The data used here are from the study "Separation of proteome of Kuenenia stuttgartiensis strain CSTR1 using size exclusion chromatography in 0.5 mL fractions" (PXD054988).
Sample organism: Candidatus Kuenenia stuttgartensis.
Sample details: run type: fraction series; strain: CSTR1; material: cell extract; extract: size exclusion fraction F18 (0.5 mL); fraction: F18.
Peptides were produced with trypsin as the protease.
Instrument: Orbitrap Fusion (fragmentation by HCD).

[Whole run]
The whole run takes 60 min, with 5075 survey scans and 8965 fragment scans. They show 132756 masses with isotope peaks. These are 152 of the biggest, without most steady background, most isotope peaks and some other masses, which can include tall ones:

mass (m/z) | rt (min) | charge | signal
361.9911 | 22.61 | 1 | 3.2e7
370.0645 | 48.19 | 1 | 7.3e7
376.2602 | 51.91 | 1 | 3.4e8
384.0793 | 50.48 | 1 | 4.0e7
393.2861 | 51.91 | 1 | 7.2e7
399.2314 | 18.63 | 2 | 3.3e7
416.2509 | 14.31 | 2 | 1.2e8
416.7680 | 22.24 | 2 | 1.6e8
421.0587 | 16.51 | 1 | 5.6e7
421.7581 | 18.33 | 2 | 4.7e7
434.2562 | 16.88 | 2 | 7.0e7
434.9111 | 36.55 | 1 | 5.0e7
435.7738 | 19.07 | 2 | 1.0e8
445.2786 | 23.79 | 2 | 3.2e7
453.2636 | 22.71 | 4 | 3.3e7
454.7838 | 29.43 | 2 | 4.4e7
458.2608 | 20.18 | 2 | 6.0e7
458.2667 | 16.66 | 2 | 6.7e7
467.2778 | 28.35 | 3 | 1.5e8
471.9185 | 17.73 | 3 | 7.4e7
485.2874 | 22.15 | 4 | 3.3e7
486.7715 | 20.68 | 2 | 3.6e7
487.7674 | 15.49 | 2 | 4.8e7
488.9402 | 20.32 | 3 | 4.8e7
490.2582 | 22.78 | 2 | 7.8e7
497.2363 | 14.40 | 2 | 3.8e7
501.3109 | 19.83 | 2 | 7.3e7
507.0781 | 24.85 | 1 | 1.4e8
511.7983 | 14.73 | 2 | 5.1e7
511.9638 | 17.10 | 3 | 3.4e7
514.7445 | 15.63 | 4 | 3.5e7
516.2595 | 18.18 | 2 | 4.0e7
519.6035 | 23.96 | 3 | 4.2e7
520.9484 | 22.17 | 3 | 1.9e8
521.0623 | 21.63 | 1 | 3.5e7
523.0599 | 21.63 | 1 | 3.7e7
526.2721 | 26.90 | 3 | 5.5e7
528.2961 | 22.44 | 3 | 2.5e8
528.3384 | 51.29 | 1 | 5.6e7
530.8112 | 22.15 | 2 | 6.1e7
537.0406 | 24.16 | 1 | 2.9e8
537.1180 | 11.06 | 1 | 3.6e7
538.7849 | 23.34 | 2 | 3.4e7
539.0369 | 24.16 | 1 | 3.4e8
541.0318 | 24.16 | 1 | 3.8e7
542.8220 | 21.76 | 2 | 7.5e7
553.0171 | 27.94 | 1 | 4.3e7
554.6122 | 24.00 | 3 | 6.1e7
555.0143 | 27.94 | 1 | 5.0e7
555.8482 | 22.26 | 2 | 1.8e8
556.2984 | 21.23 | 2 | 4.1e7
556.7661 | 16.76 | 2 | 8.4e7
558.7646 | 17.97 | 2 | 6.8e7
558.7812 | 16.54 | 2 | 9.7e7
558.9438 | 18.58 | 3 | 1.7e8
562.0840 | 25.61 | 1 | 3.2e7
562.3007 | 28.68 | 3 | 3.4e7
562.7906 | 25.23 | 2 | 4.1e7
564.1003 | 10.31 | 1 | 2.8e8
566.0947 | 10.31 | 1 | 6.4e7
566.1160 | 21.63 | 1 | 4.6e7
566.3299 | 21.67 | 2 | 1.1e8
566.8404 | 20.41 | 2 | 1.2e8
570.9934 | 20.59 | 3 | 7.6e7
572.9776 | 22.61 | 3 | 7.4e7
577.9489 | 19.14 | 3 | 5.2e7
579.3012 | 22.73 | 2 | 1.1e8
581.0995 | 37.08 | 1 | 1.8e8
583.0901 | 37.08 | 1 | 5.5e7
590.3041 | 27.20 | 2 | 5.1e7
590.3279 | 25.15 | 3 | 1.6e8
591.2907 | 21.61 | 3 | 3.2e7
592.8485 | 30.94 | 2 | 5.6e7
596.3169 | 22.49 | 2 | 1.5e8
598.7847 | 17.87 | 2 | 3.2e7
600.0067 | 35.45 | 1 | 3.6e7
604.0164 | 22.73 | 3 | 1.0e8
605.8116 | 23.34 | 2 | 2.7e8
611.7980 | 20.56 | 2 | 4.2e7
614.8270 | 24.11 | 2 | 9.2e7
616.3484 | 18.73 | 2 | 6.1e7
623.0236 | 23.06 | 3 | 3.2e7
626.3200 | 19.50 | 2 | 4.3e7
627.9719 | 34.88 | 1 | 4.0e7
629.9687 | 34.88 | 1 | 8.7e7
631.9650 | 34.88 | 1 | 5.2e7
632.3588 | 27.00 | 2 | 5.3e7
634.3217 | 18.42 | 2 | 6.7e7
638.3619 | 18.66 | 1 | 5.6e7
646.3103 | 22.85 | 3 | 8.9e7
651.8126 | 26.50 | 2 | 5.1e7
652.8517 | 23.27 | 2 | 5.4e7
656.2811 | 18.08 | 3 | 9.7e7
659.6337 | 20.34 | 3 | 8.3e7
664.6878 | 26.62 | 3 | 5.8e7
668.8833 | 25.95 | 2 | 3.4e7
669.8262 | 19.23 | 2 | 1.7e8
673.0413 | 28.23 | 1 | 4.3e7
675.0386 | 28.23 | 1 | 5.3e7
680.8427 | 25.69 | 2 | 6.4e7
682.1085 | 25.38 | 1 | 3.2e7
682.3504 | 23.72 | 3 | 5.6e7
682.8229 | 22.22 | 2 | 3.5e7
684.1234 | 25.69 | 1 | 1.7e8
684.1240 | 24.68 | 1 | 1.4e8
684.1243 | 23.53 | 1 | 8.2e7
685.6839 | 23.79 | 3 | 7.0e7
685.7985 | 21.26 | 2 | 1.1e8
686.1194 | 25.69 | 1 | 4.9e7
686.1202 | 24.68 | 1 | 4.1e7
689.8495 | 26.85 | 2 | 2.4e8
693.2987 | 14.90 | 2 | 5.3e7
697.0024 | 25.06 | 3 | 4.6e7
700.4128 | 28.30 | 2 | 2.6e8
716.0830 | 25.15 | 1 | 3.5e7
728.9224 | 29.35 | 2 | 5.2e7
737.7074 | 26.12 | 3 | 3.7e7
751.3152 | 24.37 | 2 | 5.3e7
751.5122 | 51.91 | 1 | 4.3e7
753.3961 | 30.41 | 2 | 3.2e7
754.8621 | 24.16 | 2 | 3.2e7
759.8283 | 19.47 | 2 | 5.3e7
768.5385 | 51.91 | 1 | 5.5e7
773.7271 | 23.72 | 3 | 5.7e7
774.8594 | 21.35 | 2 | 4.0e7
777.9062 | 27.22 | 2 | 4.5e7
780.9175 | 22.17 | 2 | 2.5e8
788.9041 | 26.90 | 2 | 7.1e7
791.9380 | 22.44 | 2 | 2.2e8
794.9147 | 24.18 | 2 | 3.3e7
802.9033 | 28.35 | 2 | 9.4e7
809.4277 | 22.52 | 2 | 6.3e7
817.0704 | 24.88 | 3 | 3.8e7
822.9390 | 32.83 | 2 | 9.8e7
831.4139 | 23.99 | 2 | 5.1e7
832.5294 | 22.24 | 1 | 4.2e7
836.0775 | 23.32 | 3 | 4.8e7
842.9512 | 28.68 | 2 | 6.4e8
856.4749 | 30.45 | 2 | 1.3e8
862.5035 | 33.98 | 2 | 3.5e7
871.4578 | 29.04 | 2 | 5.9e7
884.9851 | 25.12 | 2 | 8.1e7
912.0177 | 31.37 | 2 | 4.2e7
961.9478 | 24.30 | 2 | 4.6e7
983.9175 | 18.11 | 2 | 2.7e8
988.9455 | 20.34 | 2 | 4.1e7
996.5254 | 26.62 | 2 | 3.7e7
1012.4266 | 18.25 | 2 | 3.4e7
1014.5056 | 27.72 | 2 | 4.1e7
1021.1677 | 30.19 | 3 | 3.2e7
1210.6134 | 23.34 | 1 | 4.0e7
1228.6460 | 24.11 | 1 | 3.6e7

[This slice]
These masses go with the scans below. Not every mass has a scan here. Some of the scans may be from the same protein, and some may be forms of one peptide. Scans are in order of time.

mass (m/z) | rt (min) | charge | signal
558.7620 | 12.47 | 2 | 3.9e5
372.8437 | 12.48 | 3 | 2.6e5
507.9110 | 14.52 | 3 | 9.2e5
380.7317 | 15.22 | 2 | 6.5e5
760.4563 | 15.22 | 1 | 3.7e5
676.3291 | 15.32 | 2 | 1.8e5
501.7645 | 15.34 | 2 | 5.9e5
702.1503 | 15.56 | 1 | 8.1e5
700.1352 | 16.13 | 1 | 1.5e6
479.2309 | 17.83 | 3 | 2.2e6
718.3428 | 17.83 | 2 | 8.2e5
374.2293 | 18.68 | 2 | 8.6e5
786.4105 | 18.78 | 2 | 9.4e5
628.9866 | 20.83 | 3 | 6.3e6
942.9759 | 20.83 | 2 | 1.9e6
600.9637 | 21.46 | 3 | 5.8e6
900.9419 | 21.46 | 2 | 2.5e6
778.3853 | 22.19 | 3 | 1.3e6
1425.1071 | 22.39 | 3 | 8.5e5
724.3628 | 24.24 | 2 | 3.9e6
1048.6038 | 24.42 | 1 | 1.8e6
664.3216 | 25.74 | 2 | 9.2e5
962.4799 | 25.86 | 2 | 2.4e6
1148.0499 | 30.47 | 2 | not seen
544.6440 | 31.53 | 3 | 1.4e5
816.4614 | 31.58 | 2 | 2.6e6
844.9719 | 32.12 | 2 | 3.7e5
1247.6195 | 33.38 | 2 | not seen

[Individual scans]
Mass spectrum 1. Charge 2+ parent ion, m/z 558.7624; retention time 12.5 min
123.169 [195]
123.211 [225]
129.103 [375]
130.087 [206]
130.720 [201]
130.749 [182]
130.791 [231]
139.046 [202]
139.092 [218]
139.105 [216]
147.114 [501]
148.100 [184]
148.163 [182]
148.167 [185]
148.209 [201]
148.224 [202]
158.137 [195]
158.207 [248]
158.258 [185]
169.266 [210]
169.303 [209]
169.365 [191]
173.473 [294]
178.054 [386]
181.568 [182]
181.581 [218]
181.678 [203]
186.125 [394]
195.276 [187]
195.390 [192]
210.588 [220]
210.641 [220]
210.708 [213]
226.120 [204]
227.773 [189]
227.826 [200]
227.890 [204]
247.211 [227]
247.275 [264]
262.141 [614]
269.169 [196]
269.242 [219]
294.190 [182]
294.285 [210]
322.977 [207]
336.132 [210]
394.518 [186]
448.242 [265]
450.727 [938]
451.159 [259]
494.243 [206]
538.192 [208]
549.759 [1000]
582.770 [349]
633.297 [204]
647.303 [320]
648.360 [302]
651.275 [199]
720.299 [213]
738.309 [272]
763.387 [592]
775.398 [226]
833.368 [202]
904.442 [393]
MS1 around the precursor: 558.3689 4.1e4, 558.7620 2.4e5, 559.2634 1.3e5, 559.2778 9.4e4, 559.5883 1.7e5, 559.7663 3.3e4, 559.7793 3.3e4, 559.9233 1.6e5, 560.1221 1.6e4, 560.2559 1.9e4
Peak annotations:
| m/z | ion |
|---|---|
| 147.114 | y1 +K |
| 262.141 | y2 +D |
| 448.242 | y4 +SV |
| 648.360 | y6 +SI |
| 763.387 | y7 +D |
| 450.727 | y8^2 +H |
| 494.243 | y9^2 +S |
| 129.103 | y1-H2O |
| 130.087 | y1-NH3 |
| 336.132 | b3-H2O |
| 451.159 | b4-H2O |
| 538.192 | b5-H2O |
| 651.275 | b6-H2O |
| 738.309 | b7-H2O |
| 549.759 | prec-H2O^2 |
Proposed sequence: ESHDSISVDK (confident, 99%)
Protein: Small soluble cyt c (naxL, Q1Q7P4, Kuenenia stuttgartiensis)

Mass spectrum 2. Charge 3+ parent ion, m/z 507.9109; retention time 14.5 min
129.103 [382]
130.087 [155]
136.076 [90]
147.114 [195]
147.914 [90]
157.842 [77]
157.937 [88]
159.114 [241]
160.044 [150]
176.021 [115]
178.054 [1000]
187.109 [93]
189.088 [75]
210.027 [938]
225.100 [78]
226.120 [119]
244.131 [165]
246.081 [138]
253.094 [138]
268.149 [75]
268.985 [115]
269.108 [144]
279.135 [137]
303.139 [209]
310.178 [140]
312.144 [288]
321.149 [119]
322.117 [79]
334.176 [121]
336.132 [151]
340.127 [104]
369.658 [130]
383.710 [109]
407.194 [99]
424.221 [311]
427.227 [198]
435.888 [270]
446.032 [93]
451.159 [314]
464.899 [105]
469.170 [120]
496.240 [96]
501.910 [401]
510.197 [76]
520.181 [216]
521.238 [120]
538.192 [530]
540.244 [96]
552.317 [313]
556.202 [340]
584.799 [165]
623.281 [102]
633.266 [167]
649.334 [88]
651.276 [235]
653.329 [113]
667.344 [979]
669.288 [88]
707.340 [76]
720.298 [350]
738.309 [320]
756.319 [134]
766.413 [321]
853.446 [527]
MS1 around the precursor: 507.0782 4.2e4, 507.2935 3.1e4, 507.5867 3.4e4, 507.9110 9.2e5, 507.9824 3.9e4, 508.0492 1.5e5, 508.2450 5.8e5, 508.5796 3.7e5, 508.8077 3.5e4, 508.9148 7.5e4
Compared with scan 1, this peptide measures about 405.20 Da heavier. Recurring here: scan 1's y1. Moved by the same mass, divided by the ion's charge: that scan's y2 to 667.344 (y5 here), y4 to 853.446 (y7 here), y8^2 to 653.329 (y11^2 here).
Peak annotations:
| m/z | ion |
|---|---|
| 147.114 | y1 +K |
| 310.178 | y2 +Y |
| 424.221 | y3 +N |
| 552.317 | y4 +K |
| 667.344 | y5 +D |
| 334.176 | y5^2 |
| 766.413 | y6 +V |
| 383.710 | y6^2 |
| 853.446 | y7 +S |
| 427.227 | y7^2 |
| 584.799 | y10^2 +DSI |
| 653.329 | y11^2 +H |
| 435.888 | y11^3 |
| 464.899 | y12^3 +S |
| 469.170 | b4 |
| 556.202 | b5 +S |
| 669.288 | b6 +I |
| 756.319 | b7 +S |
| 129.103 | y1-H2O |
| 130.087 | y1-NH3 |
| 407.194 | y3-NH3 |
| 268.149 | y4-NH3^2 |
| 649.334 | y5-H2O |
| 336.132 | b3-H2O |
| 451.159 | b4-H2O |
| 538.192 | b5-H2O |
| 651.276 | b6-H2O |
| 738.309 | b7-H2O |
| 369.658 | b7-H2O^2 |
| 189.088 | a2 |
| 501.910 | prec-H2O^3 |
| 159.114 | int(SV-CO) |
| 187.109 | int(SV) |
| 225.100 | int(SH) |
| 244.131 | int(DK) |
| 253.094 | int(HD) |
| 322.117 | int(SHD-H2O) |
| 340.127 | int(SHD) |
| 521.238 | int(DKNY) |
| 136.076 | immonium Y |
Proposed sequence: ESHDSISVDKNYK (confident, 99%)
Protein: Small soluble cyt c (naxL, Q1Q7P4, Kuenenia stuttgartiensis)

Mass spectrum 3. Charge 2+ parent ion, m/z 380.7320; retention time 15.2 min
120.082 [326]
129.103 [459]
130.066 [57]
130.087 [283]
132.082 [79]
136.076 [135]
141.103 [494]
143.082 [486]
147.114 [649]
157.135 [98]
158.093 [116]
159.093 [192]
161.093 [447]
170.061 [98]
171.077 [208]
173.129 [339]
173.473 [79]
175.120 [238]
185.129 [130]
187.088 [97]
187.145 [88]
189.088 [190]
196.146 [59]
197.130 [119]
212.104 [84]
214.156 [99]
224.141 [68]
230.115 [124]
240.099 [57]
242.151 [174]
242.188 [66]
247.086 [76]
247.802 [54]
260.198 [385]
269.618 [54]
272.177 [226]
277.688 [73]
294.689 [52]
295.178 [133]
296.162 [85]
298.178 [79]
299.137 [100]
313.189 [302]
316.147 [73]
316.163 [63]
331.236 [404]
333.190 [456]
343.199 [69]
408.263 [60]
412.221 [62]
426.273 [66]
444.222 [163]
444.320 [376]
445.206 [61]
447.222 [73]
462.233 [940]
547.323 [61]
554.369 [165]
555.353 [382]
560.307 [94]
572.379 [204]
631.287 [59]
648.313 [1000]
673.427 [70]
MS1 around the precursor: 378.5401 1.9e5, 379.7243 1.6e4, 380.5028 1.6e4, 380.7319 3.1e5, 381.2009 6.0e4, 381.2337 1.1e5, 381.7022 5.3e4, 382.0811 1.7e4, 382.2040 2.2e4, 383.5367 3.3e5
Peak annotations:
| m/z | ion |
|---|---|
| 147.114 | y1 +K |
| 260.198 | y2 +L |
| 331.236 | y3 +A |
| 444.320 | y4 +L |
| 572.379 | y5 +Q |
| 673.427 | y6 +T |
| 189.088 | b2 +ST |
| 129.103 | y1-H2O |
| 130.087 | y1-NH3 |
| 242.188 | y2-H2O |
| 555.353 | y5-NH3 |
| 171.077 | b2-H2O |
| 299.137 | b3-H2O |
| 412.221 | b4-H2O |
| 161.093 | a2 |
| 313.189 | int(QLA) |
| 343.199 | int(TQL) |
| 426.273 | int(QLAL) |
Proposed sequence: STQLALK (confident, 99%)
Protein: Uncharacterized protein (KsCSTR_22530, Q1Q3E3, Kuenenia stuttgartiensis)

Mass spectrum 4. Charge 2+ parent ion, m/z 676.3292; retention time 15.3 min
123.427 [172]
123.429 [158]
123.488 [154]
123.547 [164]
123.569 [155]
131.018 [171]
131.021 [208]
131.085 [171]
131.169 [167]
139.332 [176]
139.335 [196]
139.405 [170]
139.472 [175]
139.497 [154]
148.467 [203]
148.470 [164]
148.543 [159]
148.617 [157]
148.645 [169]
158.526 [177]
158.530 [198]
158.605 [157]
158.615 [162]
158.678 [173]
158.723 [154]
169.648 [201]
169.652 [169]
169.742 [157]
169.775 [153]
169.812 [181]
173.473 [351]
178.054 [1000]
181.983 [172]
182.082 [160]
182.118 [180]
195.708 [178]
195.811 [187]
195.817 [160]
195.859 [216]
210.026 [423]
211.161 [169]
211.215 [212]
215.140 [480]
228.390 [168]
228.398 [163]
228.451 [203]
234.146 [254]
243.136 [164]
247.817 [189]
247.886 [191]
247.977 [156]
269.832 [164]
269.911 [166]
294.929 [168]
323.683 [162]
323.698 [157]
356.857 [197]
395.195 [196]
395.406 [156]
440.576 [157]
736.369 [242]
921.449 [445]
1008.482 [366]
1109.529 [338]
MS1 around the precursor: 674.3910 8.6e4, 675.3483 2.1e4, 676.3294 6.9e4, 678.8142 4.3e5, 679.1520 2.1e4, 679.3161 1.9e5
Peak annotations:
| m/z | ion |
|---|---|
| 234.146 | y2 +SK |
| 736.369 | y6 |
| 921.449 | y8 +GQ |
| 1008.482 | y9 +S |
| 1109.529 | y10 +T |
| 243.136 | b2 +EL |
| 215.140 | a2 |
Proposed sequence: ELTSGQC(+57.02)TQLSK (likely, 75%)
Protein: Small soluble cyt c (naxL, Q1Q7P4, Kuenenia stuttgartiensis), if the peptide is right

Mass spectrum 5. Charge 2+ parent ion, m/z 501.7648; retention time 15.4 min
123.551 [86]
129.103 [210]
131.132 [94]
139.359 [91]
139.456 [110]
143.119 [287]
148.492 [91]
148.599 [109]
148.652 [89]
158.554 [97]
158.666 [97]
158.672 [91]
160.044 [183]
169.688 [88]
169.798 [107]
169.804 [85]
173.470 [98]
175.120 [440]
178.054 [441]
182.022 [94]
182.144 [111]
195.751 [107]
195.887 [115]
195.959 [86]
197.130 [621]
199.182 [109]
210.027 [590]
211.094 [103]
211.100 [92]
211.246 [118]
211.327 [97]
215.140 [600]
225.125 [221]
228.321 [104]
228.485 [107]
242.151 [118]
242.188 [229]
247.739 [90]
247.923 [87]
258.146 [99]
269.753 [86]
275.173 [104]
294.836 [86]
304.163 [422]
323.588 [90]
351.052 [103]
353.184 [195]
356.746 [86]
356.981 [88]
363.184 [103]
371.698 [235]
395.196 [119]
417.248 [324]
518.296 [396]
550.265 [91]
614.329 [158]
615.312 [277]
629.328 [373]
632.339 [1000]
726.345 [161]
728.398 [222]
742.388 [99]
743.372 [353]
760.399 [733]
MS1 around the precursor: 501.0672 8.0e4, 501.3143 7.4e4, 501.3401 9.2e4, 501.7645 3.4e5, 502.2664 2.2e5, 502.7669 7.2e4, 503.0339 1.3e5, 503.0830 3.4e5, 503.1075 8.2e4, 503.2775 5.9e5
Peak annotations:
| m/z | ion |
|---|---|
| 175.120 | y1 +R |
| 304.163 | y2 +E |
| 417.248 | y3 +I |
| 518.296 | y4 +T |
| 632.339 | y5 +N |
| 760.399 | y6 +Q |
| 614.329 | y5-H2O |
| 615.312 | y5-NH3 |
| 742.388 | y6-H2O |
| 743.372 | y6-NH3 |
| 371.698 | y6-H2O^2 |
| 225.125 | b2-H2O |
| 353.184 | b3-H2O |
| 215.140 | a2 |
| 242.151 | int(LQ) |
Proposed sequence: ELQNTIER (confident, 99%)
Protein: Strongly similar to sigma 54 response regulatory protein (zraR, Q1PYI3, Kuenenia stuttgartiensis)

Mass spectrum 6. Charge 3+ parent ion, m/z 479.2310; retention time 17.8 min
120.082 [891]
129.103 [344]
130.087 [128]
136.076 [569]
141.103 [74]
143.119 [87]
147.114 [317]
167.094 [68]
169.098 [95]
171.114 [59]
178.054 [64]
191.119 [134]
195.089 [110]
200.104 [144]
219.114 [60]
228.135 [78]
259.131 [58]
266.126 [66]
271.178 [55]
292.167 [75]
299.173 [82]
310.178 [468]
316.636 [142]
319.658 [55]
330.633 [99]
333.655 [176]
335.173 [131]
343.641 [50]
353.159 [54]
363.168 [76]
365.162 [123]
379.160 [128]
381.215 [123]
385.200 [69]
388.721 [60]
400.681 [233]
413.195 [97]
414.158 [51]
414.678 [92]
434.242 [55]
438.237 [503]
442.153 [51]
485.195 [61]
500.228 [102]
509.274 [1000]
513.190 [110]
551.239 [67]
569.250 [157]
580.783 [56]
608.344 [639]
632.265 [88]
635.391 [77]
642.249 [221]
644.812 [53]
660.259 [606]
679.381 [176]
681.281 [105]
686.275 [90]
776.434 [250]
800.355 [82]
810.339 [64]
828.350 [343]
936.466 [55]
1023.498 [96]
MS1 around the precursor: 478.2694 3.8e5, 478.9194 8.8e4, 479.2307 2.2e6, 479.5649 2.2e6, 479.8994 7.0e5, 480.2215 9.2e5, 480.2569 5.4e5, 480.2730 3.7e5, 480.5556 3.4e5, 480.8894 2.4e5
Peak annotations:
| m/z | ion |
|---|---|
| 147.114 | y1 +K |
| 310.178 | y2 +Y |
| 381.215 | y3 +A |
| 438.237 | y4 +G |
| 509.274 | y5 +A |
| 608.344 | y6 +V |
| 679.381 | y7 +A |
| 776.434 | y8 +P |
| 388.721 | y8^2 |
| 936.466 | y9 +C(+57.02) |
| 1023.498 | y10 +S |
| 580.783 | y11^2 +H |
| 644.812 | y13^2 +AG |
| 219.114 | b2 +FA |
| 413.195 | b4 +GH |
| 500.228 | b5 +S |
| 660.259 | b6 +C(+57.02) |
| 330.633 | b6^2 |
| 379.160 | b7^2 +P |
| 828.350 | b8 +A |
| 414.678 | b8^2 |
| 129.103 | y1-H2O |
| 130.087 | y1-NH3 |
| 292.167 | y2-H2O |
| 642.249 | b6-H2O |
| 810.339 | b8-H2O |
| 191.119 | a2 |
| 385.200 | a4 |
| 632.265 | a6 |
| 800.355 | a8 |
| 141.103 | int(PA-CO) |
| 143.119 | int(AV-CO) |
| 167.094 | int(GH-CO) |
| 169.098 | int(PA) |
| 171.114 | int(AV) |
| 195.089 | int(GH) |
| 200.104 | int(AGA) |
| 228.135 | int(VAG) |
| 266.126 | int(AGH) |
| 299.173 | int(AVAG) |
| 353.159 | int(AGHS) |
| 363.168 | int(AGAY) |
| 442.153 | int(GHSC(+57.02)) |
| 120.082 | immonium F |
| 136.076 | immonium Y |
Proposed sequence: FAGHSC(+57.02)PAVAGAYK (confident, 99%)
Protein: Uncharacterized protein (KsCSTR_22530, Q1Q3E3, Kuenenia stuttgartiensis)

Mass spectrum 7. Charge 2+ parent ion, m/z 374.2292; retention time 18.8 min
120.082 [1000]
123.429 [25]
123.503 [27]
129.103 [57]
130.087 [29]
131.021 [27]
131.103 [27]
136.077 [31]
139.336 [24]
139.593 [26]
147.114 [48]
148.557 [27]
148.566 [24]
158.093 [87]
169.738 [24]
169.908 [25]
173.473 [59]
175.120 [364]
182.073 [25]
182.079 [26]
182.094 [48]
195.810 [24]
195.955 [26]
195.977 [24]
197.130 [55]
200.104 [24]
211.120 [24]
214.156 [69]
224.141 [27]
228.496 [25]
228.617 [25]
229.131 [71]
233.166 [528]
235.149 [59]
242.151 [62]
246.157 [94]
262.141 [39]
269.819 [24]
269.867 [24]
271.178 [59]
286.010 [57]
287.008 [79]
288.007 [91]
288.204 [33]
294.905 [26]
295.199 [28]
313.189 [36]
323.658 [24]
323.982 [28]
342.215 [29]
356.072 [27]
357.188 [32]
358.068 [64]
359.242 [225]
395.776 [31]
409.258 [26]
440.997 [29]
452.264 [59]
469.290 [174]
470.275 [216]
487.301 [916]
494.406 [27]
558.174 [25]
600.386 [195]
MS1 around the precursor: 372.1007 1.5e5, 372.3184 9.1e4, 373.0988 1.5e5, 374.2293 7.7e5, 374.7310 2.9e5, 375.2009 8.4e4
Peak annotations:
| m/z | ion |
|---|---|
| 175.120 | y1 +R |
| 246.157 | y2 +A |
| 359.242 | y3 +I |
| 487.301 | y5 +GA |
| 600.386 | y6 +I |
| 158.093 | y1-NH3 |
| 229.131 | y2-NH3 |
| 342.215 | y3-NH3 |
| 470.275 | y5-NH3 |
| 233.166 | a2 |
| 242.151 | int(IGA) |
| 313.189 | int(GAIA) |
| 120.082 | immonium F |
Proposed sequence: FIGAIAR (confident, 98%)
Protein: Glycosyltransferase family 1 protein (KSMBR1_0882, A0A2C9CCT6, Kuenenia stuttgartiensis)

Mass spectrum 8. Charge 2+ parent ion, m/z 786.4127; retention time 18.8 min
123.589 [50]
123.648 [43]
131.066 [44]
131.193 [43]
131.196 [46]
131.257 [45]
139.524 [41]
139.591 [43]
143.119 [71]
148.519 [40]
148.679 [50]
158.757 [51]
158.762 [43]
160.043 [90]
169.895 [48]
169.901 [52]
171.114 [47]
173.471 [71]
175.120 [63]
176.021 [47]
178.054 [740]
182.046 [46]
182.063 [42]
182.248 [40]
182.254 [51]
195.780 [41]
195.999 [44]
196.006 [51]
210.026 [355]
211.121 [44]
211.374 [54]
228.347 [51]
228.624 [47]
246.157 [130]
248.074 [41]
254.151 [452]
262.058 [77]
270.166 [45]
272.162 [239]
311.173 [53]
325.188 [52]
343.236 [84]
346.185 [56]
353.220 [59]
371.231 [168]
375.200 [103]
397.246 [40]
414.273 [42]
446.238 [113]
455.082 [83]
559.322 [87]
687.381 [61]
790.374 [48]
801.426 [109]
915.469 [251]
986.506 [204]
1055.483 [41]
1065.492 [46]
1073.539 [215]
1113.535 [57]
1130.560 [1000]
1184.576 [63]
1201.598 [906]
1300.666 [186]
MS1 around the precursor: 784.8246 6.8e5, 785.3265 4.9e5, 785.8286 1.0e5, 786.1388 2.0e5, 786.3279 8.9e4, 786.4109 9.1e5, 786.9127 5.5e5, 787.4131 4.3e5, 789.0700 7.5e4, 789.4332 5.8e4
Peak annotations:
| m/z | ion |
|---|---|
| 175.120 | y1 +R |
| 246.157 | y2 +A |
| 375.200 | y3 +E |
| 446.238 | y4 +A |
| 559.322 | y5 +L |
| 687.381 | y6 +Q |
| 801.426 | y7 +N |
| 915.469 | y8 +N |
| 986.506 | y9 +A |
| 1073.539 | y10 +S |
| 1130.560 | y11 +G |
| 1201.598 | y12 +A |
| 1300.666 | y13 +V |
| 272.162 | b3 +ASI |
| 371.231 | b4 +V |
| 1113.535 | y11-NH3 |
| 1184.576 | y12-NH3 |
| 254.151 | b3-H2O |
| 353.220 | b4-H2O |
| 343.236 | a4 |
| 143.119 | int(VA-CO) |
| 171.114 | int(VA) |
Proposed sequence: ASIVAGSANNQLAEAR (confident, 99%)
Protein: Leucine dehydrogenase (leuDH, Q1PXL6, Kuenenia stuttgartiensis)

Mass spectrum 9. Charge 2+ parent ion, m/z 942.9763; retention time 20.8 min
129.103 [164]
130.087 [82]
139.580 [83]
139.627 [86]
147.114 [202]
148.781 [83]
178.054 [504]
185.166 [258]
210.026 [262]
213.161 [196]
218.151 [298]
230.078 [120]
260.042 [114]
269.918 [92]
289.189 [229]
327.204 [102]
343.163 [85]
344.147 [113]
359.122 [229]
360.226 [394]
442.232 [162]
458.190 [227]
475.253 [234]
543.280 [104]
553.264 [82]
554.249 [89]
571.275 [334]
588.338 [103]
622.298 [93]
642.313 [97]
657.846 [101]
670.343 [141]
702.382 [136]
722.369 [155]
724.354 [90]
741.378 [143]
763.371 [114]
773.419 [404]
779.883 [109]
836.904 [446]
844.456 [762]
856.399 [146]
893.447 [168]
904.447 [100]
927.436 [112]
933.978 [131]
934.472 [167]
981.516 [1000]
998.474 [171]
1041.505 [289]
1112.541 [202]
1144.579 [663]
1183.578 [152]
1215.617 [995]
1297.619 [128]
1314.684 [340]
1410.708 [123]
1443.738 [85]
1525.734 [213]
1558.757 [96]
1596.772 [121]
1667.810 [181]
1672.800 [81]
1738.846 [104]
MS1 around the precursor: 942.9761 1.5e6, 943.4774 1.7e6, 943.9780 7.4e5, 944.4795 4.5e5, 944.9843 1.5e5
Peak annotations:
| m/z | ion |
|---|---|
| 147.114 | y1 +K |
| 218.151 | y2 +A |
| 289.189 | y3 +A |
| 360.226 | y4 +A |
| 475.253 | y5 +D |
| 588.338 | y6 +I |
| 702.382 | y7 +N |
| 773.419 | y8 +A |
| 844.456 | y9 +A |
| 981.516 | y10 +H |
| 1144.579 | y11 +Y |
| 1215.617 | y12 +A |
| 1314.684 | y13 +V |
| 657.846 | y13^2 |
| 1443.738 | y14 +E |
| 722.369 | y14^2 |
| 1558.757 | y15 +D |
| 779.883 | y15^2 |
| 1672.800 | y16 +N |
| 836.904 | y16^2 |
| 893.447 | y17^2 +L |
| 213.161 | b2 +VL |
| 327.204 | b3 +N |
| 442.232 | b4 +D |
| 571.275 | b5 +E |
| 670.343 | b6 +V |
| 741.378 | b7 +A |
| 904.447 | b8 +Y |
| 1041.505 | b9 +H |
| 1112.541 | b10 +A |
| 1183.578 | b11 +A |
| 1297.619 | b12 +N |
| 1410.708 | b13 +I |
| 1525.734 | b14 +D |
| 763.371 | b14^2 |
| 1596.772 | b15 +A |
| 1667.810 | b16 +A |
| 1738.846 | b17 +A |
| 129.103 | y1-H2O |
| 130.087 | y1-NH3 |
| 553.264 | b5-H2O |
| 554.249 | b5-NH3 |
| 724.354 | b7-NH3 |
| 185.166 | a2 |
| 543.280 | a5 |
| 933.978 | prec-H2O^2 |
| 934.472 | prec-NH3^2 |
| 230.078 | int(ND) |
| 343.163 | int(LND) |
| 344.147 | int(DEV) |
| 359.122 | int(NDE) |
| 458.190 | int(NDEV) |
Proposed sequence: VLNDEVAYHAANIDAAAK (confident, 99%)
Protein: Small soluble cyt c (naxL, Q1Q7P4, Kuenenia stuttgartiensis)

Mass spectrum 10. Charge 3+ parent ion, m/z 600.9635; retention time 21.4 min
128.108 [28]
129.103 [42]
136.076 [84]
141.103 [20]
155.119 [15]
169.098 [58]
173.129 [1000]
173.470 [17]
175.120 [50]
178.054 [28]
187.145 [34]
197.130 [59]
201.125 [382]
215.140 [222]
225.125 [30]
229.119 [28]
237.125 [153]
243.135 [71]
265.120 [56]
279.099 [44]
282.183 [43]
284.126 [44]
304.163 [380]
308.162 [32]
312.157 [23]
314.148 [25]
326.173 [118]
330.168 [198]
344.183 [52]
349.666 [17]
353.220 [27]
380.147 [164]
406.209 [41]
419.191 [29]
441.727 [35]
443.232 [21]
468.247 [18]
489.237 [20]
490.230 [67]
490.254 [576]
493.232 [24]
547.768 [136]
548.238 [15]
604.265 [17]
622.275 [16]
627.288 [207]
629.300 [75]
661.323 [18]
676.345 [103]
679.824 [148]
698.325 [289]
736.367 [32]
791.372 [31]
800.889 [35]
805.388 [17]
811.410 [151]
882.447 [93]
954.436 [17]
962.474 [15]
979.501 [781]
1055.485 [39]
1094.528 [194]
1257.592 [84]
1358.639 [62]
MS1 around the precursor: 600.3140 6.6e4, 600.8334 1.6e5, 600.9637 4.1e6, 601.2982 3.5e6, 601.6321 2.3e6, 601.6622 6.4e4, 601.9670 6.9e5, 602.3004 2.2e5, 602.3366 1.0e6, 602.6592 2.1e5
Peak annotations:
| m/z | ion |
|---|---|
| 175.120 | y1 +R |
| 304.163 | y2 +E |
| 419.191 | y3 +D |
| 490.230 | y4 +A |
| 627.288 | y5 +H |
| 314.148 | y5^2 |
| 698.325 | y6 +A |
| 349.666 | y6^2 |
| 811.410 | y7 +L |
| 406.209 | y7^2 |
| 882.447 | y8 +A |
| 441.727 | y8^2 |
| 979.501 | y9 +P |
| 490.254 | y9^2 |
| 1094.528 | y10 +D |
| 547.768 | y10^2 |
| 1257.592 | y11 +Y |
| 629.300 | y11^2 |
| 1358.639 | y12 +T |
| 679.824 | y12^2 |
| 736.367 | y13^2 +I |
| 800.889 | y14^2 +E |
| 201.125 | b2 +TV |
| 330.168 | b3 +E |
| 962.474 | y9-NH3 |
| 312.157 | b3-H2O |
| 173.129 | a2 |
| 141.103 | int(PA-CO) |
| 169.098 | int(PA) |
| 187.145 | int(IT-CO) |
| 197.130 | int(IT-H2O) |
| 215.140 | int(IT) |
| 225.125 | int(EI-H2O) |
| 229.119 | int(VE) |
| 237.125 | int(TY-CO) |
| 243.135 | int(EI) |
| 265.120 | int(TY) |
| 279.099 | int(YD) |
| 282.183 | int(PAL) |
| 284.126 | int(DPA) |
| 326.173 | int(EIT-H2O) |
| 344.183 | int(EIT) |
| 353.220 | int(PALA) |
| 380.147 | int(TYD) |
| 493.232 | int(ITYD) |
| 136.076 | immonium Y |
Proposed sequence: TVEITYDPALAHADER (confident, 99%)
Protein: Uncharacterized protein (KsCSTR_22530, Q1Q3E3, Kuenenia stuttgartiensis)

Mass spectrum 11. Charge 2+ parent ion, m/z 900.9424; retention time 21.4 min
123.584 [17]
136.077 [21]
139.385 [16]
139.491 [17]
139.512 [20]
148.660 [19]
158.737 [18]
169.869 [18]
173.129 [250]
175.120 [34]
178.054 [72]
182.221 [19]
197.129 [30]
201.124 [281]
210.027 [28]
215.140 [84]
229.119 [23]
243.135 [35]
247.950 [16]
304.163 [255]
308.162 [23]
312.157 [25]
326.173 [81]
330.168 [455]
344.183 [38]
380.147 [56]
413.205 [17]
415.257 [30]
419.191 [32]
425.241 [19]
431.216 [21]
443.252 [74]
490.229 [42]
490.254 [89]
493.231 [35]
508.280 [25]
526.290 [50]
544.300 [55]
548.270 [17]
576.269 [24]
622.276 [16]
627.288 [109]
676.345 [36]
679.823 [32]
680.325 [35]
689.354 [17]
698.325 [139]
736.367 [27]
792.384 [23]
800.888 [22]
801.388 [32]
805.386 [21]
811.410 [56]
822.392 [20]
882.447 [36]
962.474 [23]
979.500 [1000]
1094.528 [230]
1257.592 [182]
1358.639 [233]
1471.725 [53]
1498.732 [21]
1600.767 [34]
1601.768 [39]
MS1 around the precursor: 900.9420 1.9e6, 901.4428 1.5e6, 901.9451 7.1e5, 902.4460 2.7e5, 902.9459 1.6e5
Same neutral mass as scan 10, in a different charge state and at about the same time. Shared peaks include that scan's y9, y9^2, y10, y11, y12, y12^2, y13^2 and y14^2.
Peak annotations:
| m/z | ion |
|---|---|
| 175.120 | y1 +R |
| 304.163 | y2 +E |
| 419.191 | y3 +D |
| 490.229 | y4 +A |
| 627.288 | y5 +H |
| 698.325 | y6 +A |
| 811.410 | y7 +L |
| 882.447 | y8 +A |
| 979.500 | y9 +P |
| 490.254 | y9^2 |
| 1094.528 | y10 +D |
| 1257.592 | y11 +Y |
| 1358.639 | y12 +T |
| 679.823 | y12^2 |
| 1471.725 | y13 +I |
| 736.367 | y13^2 |
| 1600.767 | y14 +E |
| 800.888 | y14^2 |
| 201.124 | b2 +TV |
| 330.168 | b3 +E |
| 443.252 | b4 +I |
| 544.300 | b5 +T |
| 822.392 | b7 +YD |
| 962.474 | y9-NH3 |
| 312.157 | b3-H2O |
| 425.241 | b4-H2O |
| 526.290 | b5-H2O |
| 689.354 | b6-H2O |
| 173.129 | a2 |
| 415.257 | a4 |
| 197.129 | int(IT-H2O) |
| 215.140 | int(IT) |
| 229.119 | int(VE) |
| 243.135 | int(EI) |
| 326.173 | int(EIT-H2O) |
| 344.183 | int(EIT) |
| 380.147 | int(TYD) |
| 493.231 | int(ITYD) |
| 136.077 | immonium Y |
| 680.325 | y12^2 isotope |
| 801.388 | y14^2 isotope |
| 1601.768 | y14 isotope |
Proposed sequence: TVEITYDPALAHADER (confident, 99%)
Protein: Uncharacterized protein (KsCSTR_22530, Q1Q3E3, Kuenenia stuttgartiensis)

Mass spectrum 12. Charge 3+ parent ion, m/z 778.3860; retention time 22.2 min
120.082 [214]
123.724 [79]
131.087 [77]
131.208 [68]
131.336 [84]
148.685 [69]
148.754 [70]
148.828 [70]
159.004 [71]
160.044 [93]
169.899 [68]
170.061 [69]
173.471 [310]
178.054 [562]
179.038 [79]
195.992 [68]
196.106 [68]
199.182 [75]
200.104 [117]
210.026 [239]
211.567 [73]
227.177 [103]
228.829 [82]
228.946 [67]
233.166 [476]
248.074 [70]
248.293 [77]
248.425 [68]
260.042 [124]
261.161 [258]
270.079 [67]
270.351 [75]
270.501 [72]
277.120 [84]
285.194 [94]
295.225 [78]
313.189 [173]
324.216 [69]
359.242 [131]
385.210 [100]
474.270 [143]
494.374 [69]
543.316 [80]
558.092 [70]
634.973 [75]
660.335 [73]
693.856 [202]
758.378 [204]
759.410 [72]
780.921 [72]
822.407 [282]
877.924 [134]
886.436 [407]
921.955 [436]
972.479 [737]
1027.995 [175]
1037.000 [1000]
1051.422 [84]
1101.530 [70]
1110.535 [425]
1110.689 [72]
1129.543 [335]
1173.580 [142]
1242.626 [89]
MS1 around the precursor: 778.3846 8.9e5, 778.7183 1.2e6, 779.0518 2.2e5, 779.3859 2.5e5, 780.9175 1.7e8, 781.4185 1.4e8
Peak annotations:
| m/z | ion |
|---|---|
| 359.242 | y3 +LAR |
| 474.270 | y4 +D |
| 660.335 | y6 +AD |
| 759.410 | y7 +V |
| 1173.580 | y11 |
| 693.856 | y13^2 +GR |
| 758.378 | y14^2 +E |
| 822.407 | y15^2 +Q |
| 886.436 | y16^2 +Q |
| 921.955 | y17^2 +A |
| 972.479 | y18^2 +T |
| 1037.000 | y19^2 +E |
| 1110.535 | y20^2 +F |
| 261.161 | b2 +IF |
| 877.924 | y16-NH3^2 |
| 1027.995 | y19-H2O^2 |
| 1101.530 | y20-H2O^2 |
| 233.166 | a2 |
| 200.104 | int(AQ) |
| 277.120 | int(FE) |
| 120.082 | immonium F |
Proposed sequence: IFETAQQEGRPTSEVADDLAR (confident, 99%)
Protein: Leucine dehydrogenase (leuDH, Q1PXL6, Kuenenia stuttgartiensis)

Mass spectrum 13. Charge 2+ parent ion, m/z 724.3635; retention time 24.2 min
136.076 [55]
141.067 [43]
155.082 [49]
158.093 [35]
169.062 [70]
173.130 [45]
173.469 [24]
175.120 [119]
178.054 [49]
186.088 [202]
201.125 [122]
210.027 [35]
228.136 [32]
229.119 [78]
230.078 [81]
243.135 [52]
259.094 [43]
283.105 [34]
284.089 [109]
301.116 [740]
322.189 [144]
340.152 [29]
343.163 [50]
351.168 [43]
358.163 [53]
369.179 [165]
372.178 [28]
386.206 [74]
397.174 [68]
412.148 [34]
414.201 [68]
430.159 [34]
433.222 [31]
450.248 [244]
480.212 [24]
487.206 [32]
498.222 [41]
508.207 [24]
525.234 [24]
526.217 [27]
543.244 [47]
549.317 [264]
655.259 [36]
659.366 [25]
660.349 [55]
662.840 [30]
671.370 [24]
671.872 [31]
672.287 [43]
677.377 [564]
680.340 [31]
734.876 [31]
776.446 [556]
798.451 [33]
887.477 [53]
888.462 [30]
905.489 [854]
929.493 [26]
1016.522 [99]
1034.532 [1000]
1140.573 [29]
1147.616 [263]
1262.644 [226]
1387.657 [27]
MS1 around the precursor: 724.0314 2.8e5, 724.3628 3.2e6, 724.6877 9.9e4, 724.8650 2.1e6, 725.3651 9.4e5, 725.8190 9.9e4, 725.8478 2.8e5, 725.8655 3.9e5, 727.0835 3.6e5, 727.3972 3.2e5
Peak annotations:
| m/z | ion |
|---|---|
| 175.120 | y1 +R |
| 322.189 | y2 +F |
| 450.248 | y3 +Q |
| 549.317 | y4 +V |
| 677.377 | y5 +Q |
| 776.446 | y6 +V |
| 905.489 | y7 +E |
| 1034.532 | y8 +E |
| 1147.616 | y9 +L |
| 1262.644 | y10 +D |
| 186.088 | b2 +AN |
| 301.116 | b3 +D |
| 414.201 | b4 +L |
| 543.244 | b5 +E |
| 672.287 | b6 +E |
| 433.222 | y3-NH3 |
| 660.349 | y5-NH3 |
| 887.477 | y7-H2O |
| 888.462 | y7-NH3 |
| 1016.522 | y8-H2O |
| 680.340 | y11-NH3^2 |
| 169.062 | b2-NH3 |
| 283.105 | b3-H2O |
| 284.089 | b3-NH3 |
| 397.174 | b4-NH3 |
| 525.234 | b5-H2O |
| 526.217 | b5-NH3 |
| 655.259 | b6-NH3 |
| 158.093 | a2 |
| 386.206 | a4 |
| 201.125 | int(DL-CO) |
| 228.136 | int(VQ) |
| 229.119 | int(DL) |
| 230.078 | int(ND) |
| 243.135 | int(LE) |
| 259.094 | int(EE) |
| 340.152 | int(DLE-H2O) |
| 343.163 | int(NDL) |
| 358.163 | int(DLE) |
| 372.178 | int(LEE) |
| 487.206 | int(DLEE) |
Proposed sequence: ANDLEEVQVQFR (confident, 99%)
Protein: Small soluble cyt c (naxL, Q1Q7P4, Kuenenia stuttgartiensis)

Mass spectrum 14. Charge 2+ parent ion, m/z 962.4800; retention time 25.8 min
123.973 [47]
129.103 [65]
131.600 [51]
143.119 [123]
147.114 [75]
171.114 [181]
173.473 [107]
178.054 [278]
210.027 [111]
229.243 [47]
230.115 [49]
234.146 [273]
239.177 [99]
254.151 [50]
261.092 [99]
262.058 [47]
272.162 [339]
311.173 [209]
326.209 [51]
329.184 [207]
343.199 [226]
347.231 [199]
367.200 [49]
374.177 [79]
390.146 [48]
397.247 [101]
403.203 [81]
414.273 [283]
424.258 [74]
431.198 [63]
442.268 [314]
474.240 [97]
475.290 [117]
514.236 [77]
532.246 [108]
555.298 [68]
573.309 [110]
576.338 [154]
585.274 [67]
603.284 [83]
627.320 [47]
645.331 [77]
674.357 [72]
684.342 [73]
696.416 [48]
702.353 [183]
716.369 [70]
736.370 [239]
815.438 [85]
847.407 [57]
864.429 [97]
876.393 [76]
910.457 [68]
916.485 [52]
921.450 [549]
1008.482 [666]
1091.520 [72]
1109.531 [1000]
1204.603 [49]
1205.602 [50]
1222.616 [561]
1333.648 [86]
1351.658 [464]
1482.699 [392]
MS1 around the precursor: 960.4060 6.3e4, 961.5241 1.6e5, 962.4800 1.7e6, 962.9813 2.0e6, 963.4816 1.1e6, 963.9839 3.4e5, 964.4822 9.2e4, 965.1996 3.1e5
Peak annotations:
| m/z | ion |
|---|---|
| 147.114 | y1 +K |
| 234.146 | y2 +S |
| 347.231 | y3 +L |
| 475.290 | y4 +Q |
| 576.338 | y5 +T |
| 736.370 | y6 +C(+57.02) |
| 864.429 | y7 +Q |
| 921.450 | y8 +G |
| 1008.482 | y9 +S |
| 1109.531 | y10 +T |
| 1222.616 | y11 +L |
| 1351.658 | y12 +E |
| 1482.699 | y13 +M |
| 171.114 | b2 +AV |
| 272.162 | b3 +T |
| 329.184 | b4 +G |
| 442.268 | b5 +L |
| 573.309 | b6 +M |
| 702.353 | b7 +E |
| 815.438 | b8 +L |
| 916.485 | b9 +T |
| 129.103 | y1-H2O |
| 847.407 | y7-NH3 |
| 1091.520 | y10-H2O |
| 1204.603 | y11-H2O |
| 1333.648 | y12-H2O |
| 254.151 | b3-H2O |
| 311.173 | b4-H2O |
| 424.258 | b5-H2O |
| 555.298 | b6-H2O |
| 684.342 | b7-H2O |
| 143.119 | a2 |
| 414.273 | a5 |
| 674.357 | a7 |
| 230.115 | int(TQ) |
| 261.092 | int(ME) |
| 343.199 | int(TQL) |
| 374.177 | int(LME) |
| 390.146 | int(QC(+57.02)T) |
| 403.203 | int(TGLM) |
| 431.198 | int(GLME) |
| 1205.602 | y11-H2O isotope |
Proposed sequence: AVTGLMELTSGQC(+57.02)TQLSK (confident, 99%)
Protein: Small soluble cyt c (naxL, Q1Q7P4, Kuenenia stuttgartiensis)

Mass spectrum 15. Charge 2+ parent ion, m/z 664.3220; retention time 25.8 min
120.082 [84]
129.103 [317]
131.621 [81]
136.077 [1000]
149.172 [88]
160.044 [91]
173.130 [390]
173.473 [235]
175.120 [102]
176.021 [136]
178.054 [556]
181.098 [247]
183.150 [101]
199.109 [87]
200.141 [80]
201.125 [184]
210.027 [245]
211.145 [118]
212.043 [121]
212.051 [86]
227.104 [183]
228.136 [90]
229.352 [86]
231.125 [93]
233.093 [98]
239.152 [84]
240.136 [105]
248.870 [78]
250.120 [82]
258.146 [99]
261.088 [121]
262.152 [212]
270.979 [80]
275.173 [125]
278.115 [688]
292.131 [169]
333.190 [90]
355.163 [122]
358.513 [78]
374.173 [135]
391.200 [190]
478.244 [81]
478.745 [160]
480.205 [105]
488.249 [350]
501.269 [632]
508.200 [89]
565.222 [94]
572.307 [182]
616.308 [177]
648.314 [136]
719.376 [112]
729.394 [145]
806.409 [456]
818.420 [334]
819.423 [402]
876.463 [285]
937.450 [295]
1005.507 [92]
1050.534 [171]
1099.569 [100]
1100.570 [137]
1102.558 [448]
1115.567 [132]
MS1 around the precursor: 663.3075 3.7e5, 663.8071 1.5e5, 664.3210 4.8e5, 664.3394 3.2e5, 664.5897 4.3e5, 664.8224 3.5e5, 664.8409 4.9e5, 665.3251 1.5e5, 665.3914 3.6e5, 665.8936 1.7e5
Peak annotations:
| m/z | ion |
|---|---|
| 275.173 | y2 +QK |
| 501.269 | y4 +PE |
| 572.307 | y5 +A |
| 719.376 | y6 +F |
| 806.409 | y7 +S |
| 937.450 | y8 +M |
| 1050.534 | y9 +L |
| 278.115 | b2 +YN |
| 391.200 | b3 +L |
| 129.103 | y1-H2O |
| 258.146 | y2-NH3 |
| 261.088 | b2-NH3 |
| 374.173 | b3-NH3 |
| 250.120 | a2 |
| 355.163 | int(PEQ) |
| 120.082 | immonium F |
| 136.077 | immonium Y |
Proposed sequence: YNLMSFAPEQK (confident, 99%)
Protein: Uncharacterized protein (KsCSTR_22530, Q1Q3E3, Kuenenia stuttgartiensis)

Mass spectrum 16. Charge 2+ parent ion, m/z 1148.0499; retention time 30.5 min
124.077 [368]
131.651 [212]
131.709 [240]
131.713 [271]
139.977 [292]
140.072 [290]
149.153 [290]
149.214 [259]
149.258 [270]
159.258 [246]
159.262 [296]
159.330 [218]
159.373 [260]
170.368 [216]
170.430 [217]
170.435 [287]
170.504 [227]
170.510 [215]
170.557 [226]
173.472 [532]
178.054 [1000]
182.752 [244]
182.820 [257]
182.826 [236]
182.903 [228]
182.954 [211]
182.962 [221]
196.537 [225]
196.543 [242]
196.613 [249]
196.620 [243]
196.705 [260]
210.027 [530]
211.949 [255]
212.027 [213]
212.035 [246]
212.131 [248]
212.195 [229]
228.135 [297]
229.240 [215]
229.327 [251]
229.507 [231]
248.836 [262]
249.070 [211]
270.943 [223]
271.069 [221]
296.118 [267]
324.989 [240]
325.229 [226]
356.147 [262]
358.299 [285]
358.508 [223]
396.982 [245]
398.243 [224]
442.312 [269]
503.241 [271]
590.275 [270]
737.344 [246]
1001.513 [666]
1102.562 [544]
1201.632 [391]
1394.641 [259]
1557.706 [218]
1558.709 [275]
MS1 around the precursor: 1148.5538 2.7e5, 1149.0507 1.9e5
Peak annotations:
| m/z | ion |
|---|---|
| 503.241 | y4 |
| 590.275 | y5 +S |
| 737.344 | y6 +F |
| 1394.641 | y12 |
| 1557.706 | y13 +Y |
| 1558.709 | y13 isotope |
Proposed sequence: VVAPEEIYSQDVDIFSPC(+57.02)AR (probable, 90%)
Protein: Leucine dehydrogenase (leuDH, Q1PXL6, Kuenenia stuttgartiensis)

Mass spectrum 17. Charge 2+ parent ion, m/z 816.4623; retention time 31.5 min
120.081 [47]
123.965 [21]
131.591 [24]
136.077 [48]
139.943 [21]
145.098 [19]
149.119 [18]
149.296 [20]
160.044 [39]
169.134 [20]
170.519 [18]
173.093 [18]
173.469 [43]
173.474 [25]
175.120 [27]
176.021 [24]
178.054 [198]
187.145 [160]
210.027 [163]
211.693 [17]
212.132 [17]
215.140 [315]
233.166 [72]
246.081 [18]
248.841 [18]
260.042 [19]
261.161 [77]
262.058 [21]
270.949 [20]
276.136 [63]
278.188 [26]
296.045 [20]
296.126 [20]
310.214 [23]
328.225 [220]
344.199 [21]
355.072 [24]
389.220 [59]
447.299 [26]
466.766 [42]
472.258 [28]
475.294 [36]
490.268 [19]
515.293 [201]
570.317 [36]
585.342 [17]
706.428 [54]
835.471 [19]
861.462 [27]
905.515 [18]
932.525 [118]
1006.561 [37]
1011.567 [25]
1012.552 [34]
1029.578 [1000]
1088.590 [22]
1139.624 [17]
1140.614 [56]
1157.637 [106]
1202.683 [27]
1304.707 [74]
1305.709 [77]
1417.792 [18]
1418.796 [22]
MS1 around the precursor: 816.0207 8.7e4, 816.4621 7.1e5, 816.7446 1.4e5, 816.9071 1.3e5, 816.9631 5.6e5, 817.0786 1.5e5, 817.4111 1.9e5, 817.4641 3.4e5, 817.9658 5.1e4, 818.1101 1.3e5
Peak annotations:
| m/z | ion |
|---|---|
| 175.120 | y1 +R |
| 706.428 | y6 |
| 835.471 | y7 +E |
| 932.525 | y8 +P |
| 466.766 | y8^2 |
| 1029.578 | y9 +P |
| 515.293 | y9^2 |
| 1157.637 | y10 +Q |
| 1304.707 | y11 +F |
| 1417.792 | y12 +L |
| 215.140 | b2 +TI |
| 328.225 | b3 +L |
| 475.294 | b4 +F |
| 1011.567 | y9-H2O |
| 1012.552 | y9-NH3 |
| 1139.624 | y10-H2O |
| 1140.614 | y10-NH3 |
| 570.317 | y10-H2O^2 |
| 310.214 | b3-H2O |
| 585.342 | b5-H2O |
| 187.145 | a2 |
| 447.299 | a4 |
| 233.166 | int(LF-CO) |
| 261.161 | int(LF) |
| 276.136 | int(FQ) |
| 389.220 | int(LFQ) |
| 120.081 | immonium F |
| 1305.709 | y11 isotope |
| 1418.796 | y12 isotope |
Proposed sequence: TILFQPPEGTFIIR (confident, 99%)
Protein: Uncharacterized protein (KsCSTR_22530, Q1Q3E3, Kuenenia stuttgartiensis)

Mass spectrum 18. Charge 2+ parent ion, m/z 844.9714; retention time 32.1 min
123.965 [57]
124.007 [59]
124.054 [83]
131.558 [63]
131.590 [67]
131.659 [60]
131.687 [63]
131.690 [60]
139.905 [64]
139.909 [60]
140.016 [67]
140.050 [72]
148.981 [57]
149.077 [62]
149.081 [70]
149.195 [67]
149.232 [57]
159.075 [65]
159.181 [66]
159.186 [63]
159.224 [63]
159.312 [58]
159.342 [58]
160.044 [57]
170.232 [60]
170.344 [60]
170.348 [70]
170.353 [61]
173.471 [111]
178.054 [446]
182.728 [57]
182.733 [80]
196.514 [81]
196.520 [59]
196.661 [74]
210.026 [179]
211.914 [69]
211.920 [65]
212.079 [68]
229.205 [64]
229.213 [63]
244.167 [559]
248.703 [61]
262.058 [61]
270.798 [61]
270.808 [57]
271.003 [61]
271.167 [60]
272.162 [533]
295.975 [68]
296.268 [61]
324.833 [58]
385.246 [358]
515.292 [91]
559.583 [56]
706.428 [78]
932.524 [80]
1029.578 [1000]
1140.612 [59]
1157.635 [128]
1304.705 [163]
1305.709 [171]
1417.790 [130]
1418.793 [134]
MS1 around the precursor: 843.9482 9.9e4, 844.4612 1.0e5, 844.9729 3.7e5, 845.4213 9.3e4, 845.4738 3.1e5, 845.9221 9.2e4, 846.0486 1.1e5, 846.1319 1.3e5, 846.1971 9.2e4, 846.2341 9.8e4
Relative to scan 17, the neutral mass is about 57.02 Da heavier. Recurring here: scan 17's y6, y8, y9, y9^2, y10, y11 and y12. Shifted by that mass: that scan's b2 to 272.162, b3 to 385.246.
Peak annotations:
| m/z | ion |
|---|---|
| 706.428 | y6 |
| 932.524 | y8 +PE |
| 1029.578 | y9 +P |
| 515.292 | y9^2 |
| 1157.635 | y10 +Q |
| 1304.705 | y11 +F |
| 1417.790 | y12 +L |
| 159.075 | b1 +(+57.02)-T |
| 272.162 | b2 +I |
| 385.246 | b3 +L |
| 1140.612 | y10-NH3 |
| 244.167 | a2 |
| 1305.709 | y11 isotope |
| 1418.793 | y12 isotope |
Proposed sequence: (+57.02)-TILFQPPEGTFIIR (likely, 80%)
Protein: Uncharacterized protein (KsCSTR_22530, Q1Q3E3, Kuenenia stuttgartiensis), if the peptide is right

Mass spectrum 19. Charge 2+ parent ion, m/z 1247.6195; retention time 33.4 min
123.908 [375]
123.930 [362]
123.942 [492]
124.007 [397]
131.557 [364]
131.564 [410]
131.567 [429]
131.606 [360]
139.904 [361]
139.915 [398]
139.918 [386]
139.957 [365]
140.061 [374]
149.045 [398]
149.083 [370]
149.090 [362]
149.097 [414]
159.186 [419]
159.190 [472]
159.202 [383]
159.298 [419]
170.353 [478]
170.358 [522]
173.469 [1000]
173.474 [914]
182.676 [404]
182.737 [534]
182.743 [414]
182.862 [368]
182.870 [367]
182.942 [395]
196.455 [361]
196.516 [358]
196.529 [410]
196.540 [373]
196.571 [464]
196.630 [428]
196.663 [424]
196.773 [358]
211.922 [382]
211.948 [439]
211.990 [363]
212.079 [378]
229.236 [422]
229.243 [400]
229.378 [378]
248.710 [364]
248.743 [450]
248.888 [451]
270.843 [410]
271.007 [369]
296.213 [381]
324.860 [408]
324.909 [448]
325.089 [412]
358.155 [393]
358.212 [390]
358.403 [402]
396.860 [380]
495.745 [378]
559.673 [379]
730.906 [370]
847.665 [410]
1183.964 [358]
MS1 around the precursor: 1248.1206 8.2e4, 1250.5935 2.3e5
Peak annotations: no assignments
Proposed sequence: no confident match

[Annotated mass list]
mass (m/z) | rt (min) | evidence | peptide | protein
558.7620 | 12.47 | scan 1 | ESHDSISVDK | naxL
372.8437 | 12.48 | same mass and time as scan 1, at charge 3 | ESHDSISVDK | naxL
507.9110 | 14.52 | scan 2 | ESHDSISVDKNYK | naxL
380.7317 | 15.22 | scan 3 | STQLALK | Uncharacterized protein (Q1Q3E3)
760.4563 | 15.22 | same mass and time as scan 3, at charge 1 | STQLALK | Uncharacterized protein (Q1Q3E3)
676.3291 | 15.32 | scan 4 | ELTSGQC(+57.02)TQLSK (uncertain) | naxL, if the peptide is right
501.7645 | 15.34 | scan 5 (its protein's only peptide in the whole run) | ELQNTIER | zraR (rests on one peptide)
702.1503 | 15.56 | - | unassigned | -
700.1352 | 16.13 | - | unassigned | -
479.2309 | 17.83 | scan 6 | FAGHSC(+57.02)PAVAGAYK | Uncharacterized protein (Q1Q3E3)
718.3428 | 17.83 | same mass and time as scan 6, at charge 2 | FAGHSC(+57.02)PAVAGAYK | Uncharacterized protein (Q1Q3E3)
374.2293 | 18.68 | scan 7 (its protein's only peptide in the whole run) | FIGAIAR | Glycosyltransferase family 1 protein (A0A2C9CCT6) (rests on one peptide)
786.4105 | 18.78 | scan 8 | ASIVAGSANNQLAEAR | leuDH
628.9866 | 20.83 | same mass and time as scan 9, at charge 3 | VLNDEVAYHAANIDAAAK | naxL
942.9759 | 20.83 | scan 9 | VLNDEVAYHAANIDAAAK | naxL
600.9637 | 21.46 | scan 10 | TVEITYDPALAHADER | Uncharacterized protein (Q1Q3E3)
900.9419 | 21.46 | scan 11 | TVEITYDPALAHADER | Uncharacterized protein (Q1Q3E3)
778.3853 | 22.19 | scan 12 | IFETAQQEGRPTSEVADDLAR | leuDH
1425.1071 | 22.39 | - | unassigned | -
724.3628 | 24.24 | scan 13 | ANDLEEVQVQFR | naxL
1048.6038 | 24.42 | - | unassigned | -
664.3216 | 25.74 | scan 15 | YNLMSFAPEQK | Uncharacterized protein (Q1Q3E3)
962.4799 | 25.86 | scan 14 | AVTGLMELTSGQC(+57.02)TQLSK | naxL
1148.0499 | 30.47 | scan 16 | VVAPEEIYSQDVDIFSPC(+57.02)AR | leuDH
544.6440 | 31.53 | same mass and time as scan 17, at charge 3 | TILFQPPEGTFIIR | Uncharacterized protein (Q1Q3E3)
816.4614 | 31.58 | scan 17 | TILFQPPEGTFIIR | Uncharacterized protein (Q1Q3E3)
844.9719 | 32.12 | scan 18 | (+57.02)-TILFQPPEGTFIIR (uncertain) | Uncharacterized protein (Q1Q3E3), if the peptide is right
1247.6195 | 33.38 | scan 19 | unassigned | -

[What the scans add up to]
- Scans 1, 2, 9, 13 and 14: 5 peptides of Small soluble cyt c (naxL, Q1Q7P4, Kuenenia stuttgartiensis). These scans cover residues 44-61 and 72-114 of its 135 residues. Scan 4 may belong here too.
- Scans 3, 6, 10, 11, 15 and 17: 5 peptides of Uncharacterized protein (KsCSTR_22530, Q1Q3E3, Kuenenia stuttgartiensis). These scans cover residues 81-101, 158-168, 187-202 and 233-246 of its 249 residues. Scan 18 may belong here too.
- Scans 8, 12 and 16: 3 peptides of Leucine dehydrogenase (leuDH, Q1PXL6, Kuenenia stuttgartiensis). These scans cover residues 216-235, 249-264 and 317-337 of its 349 residues.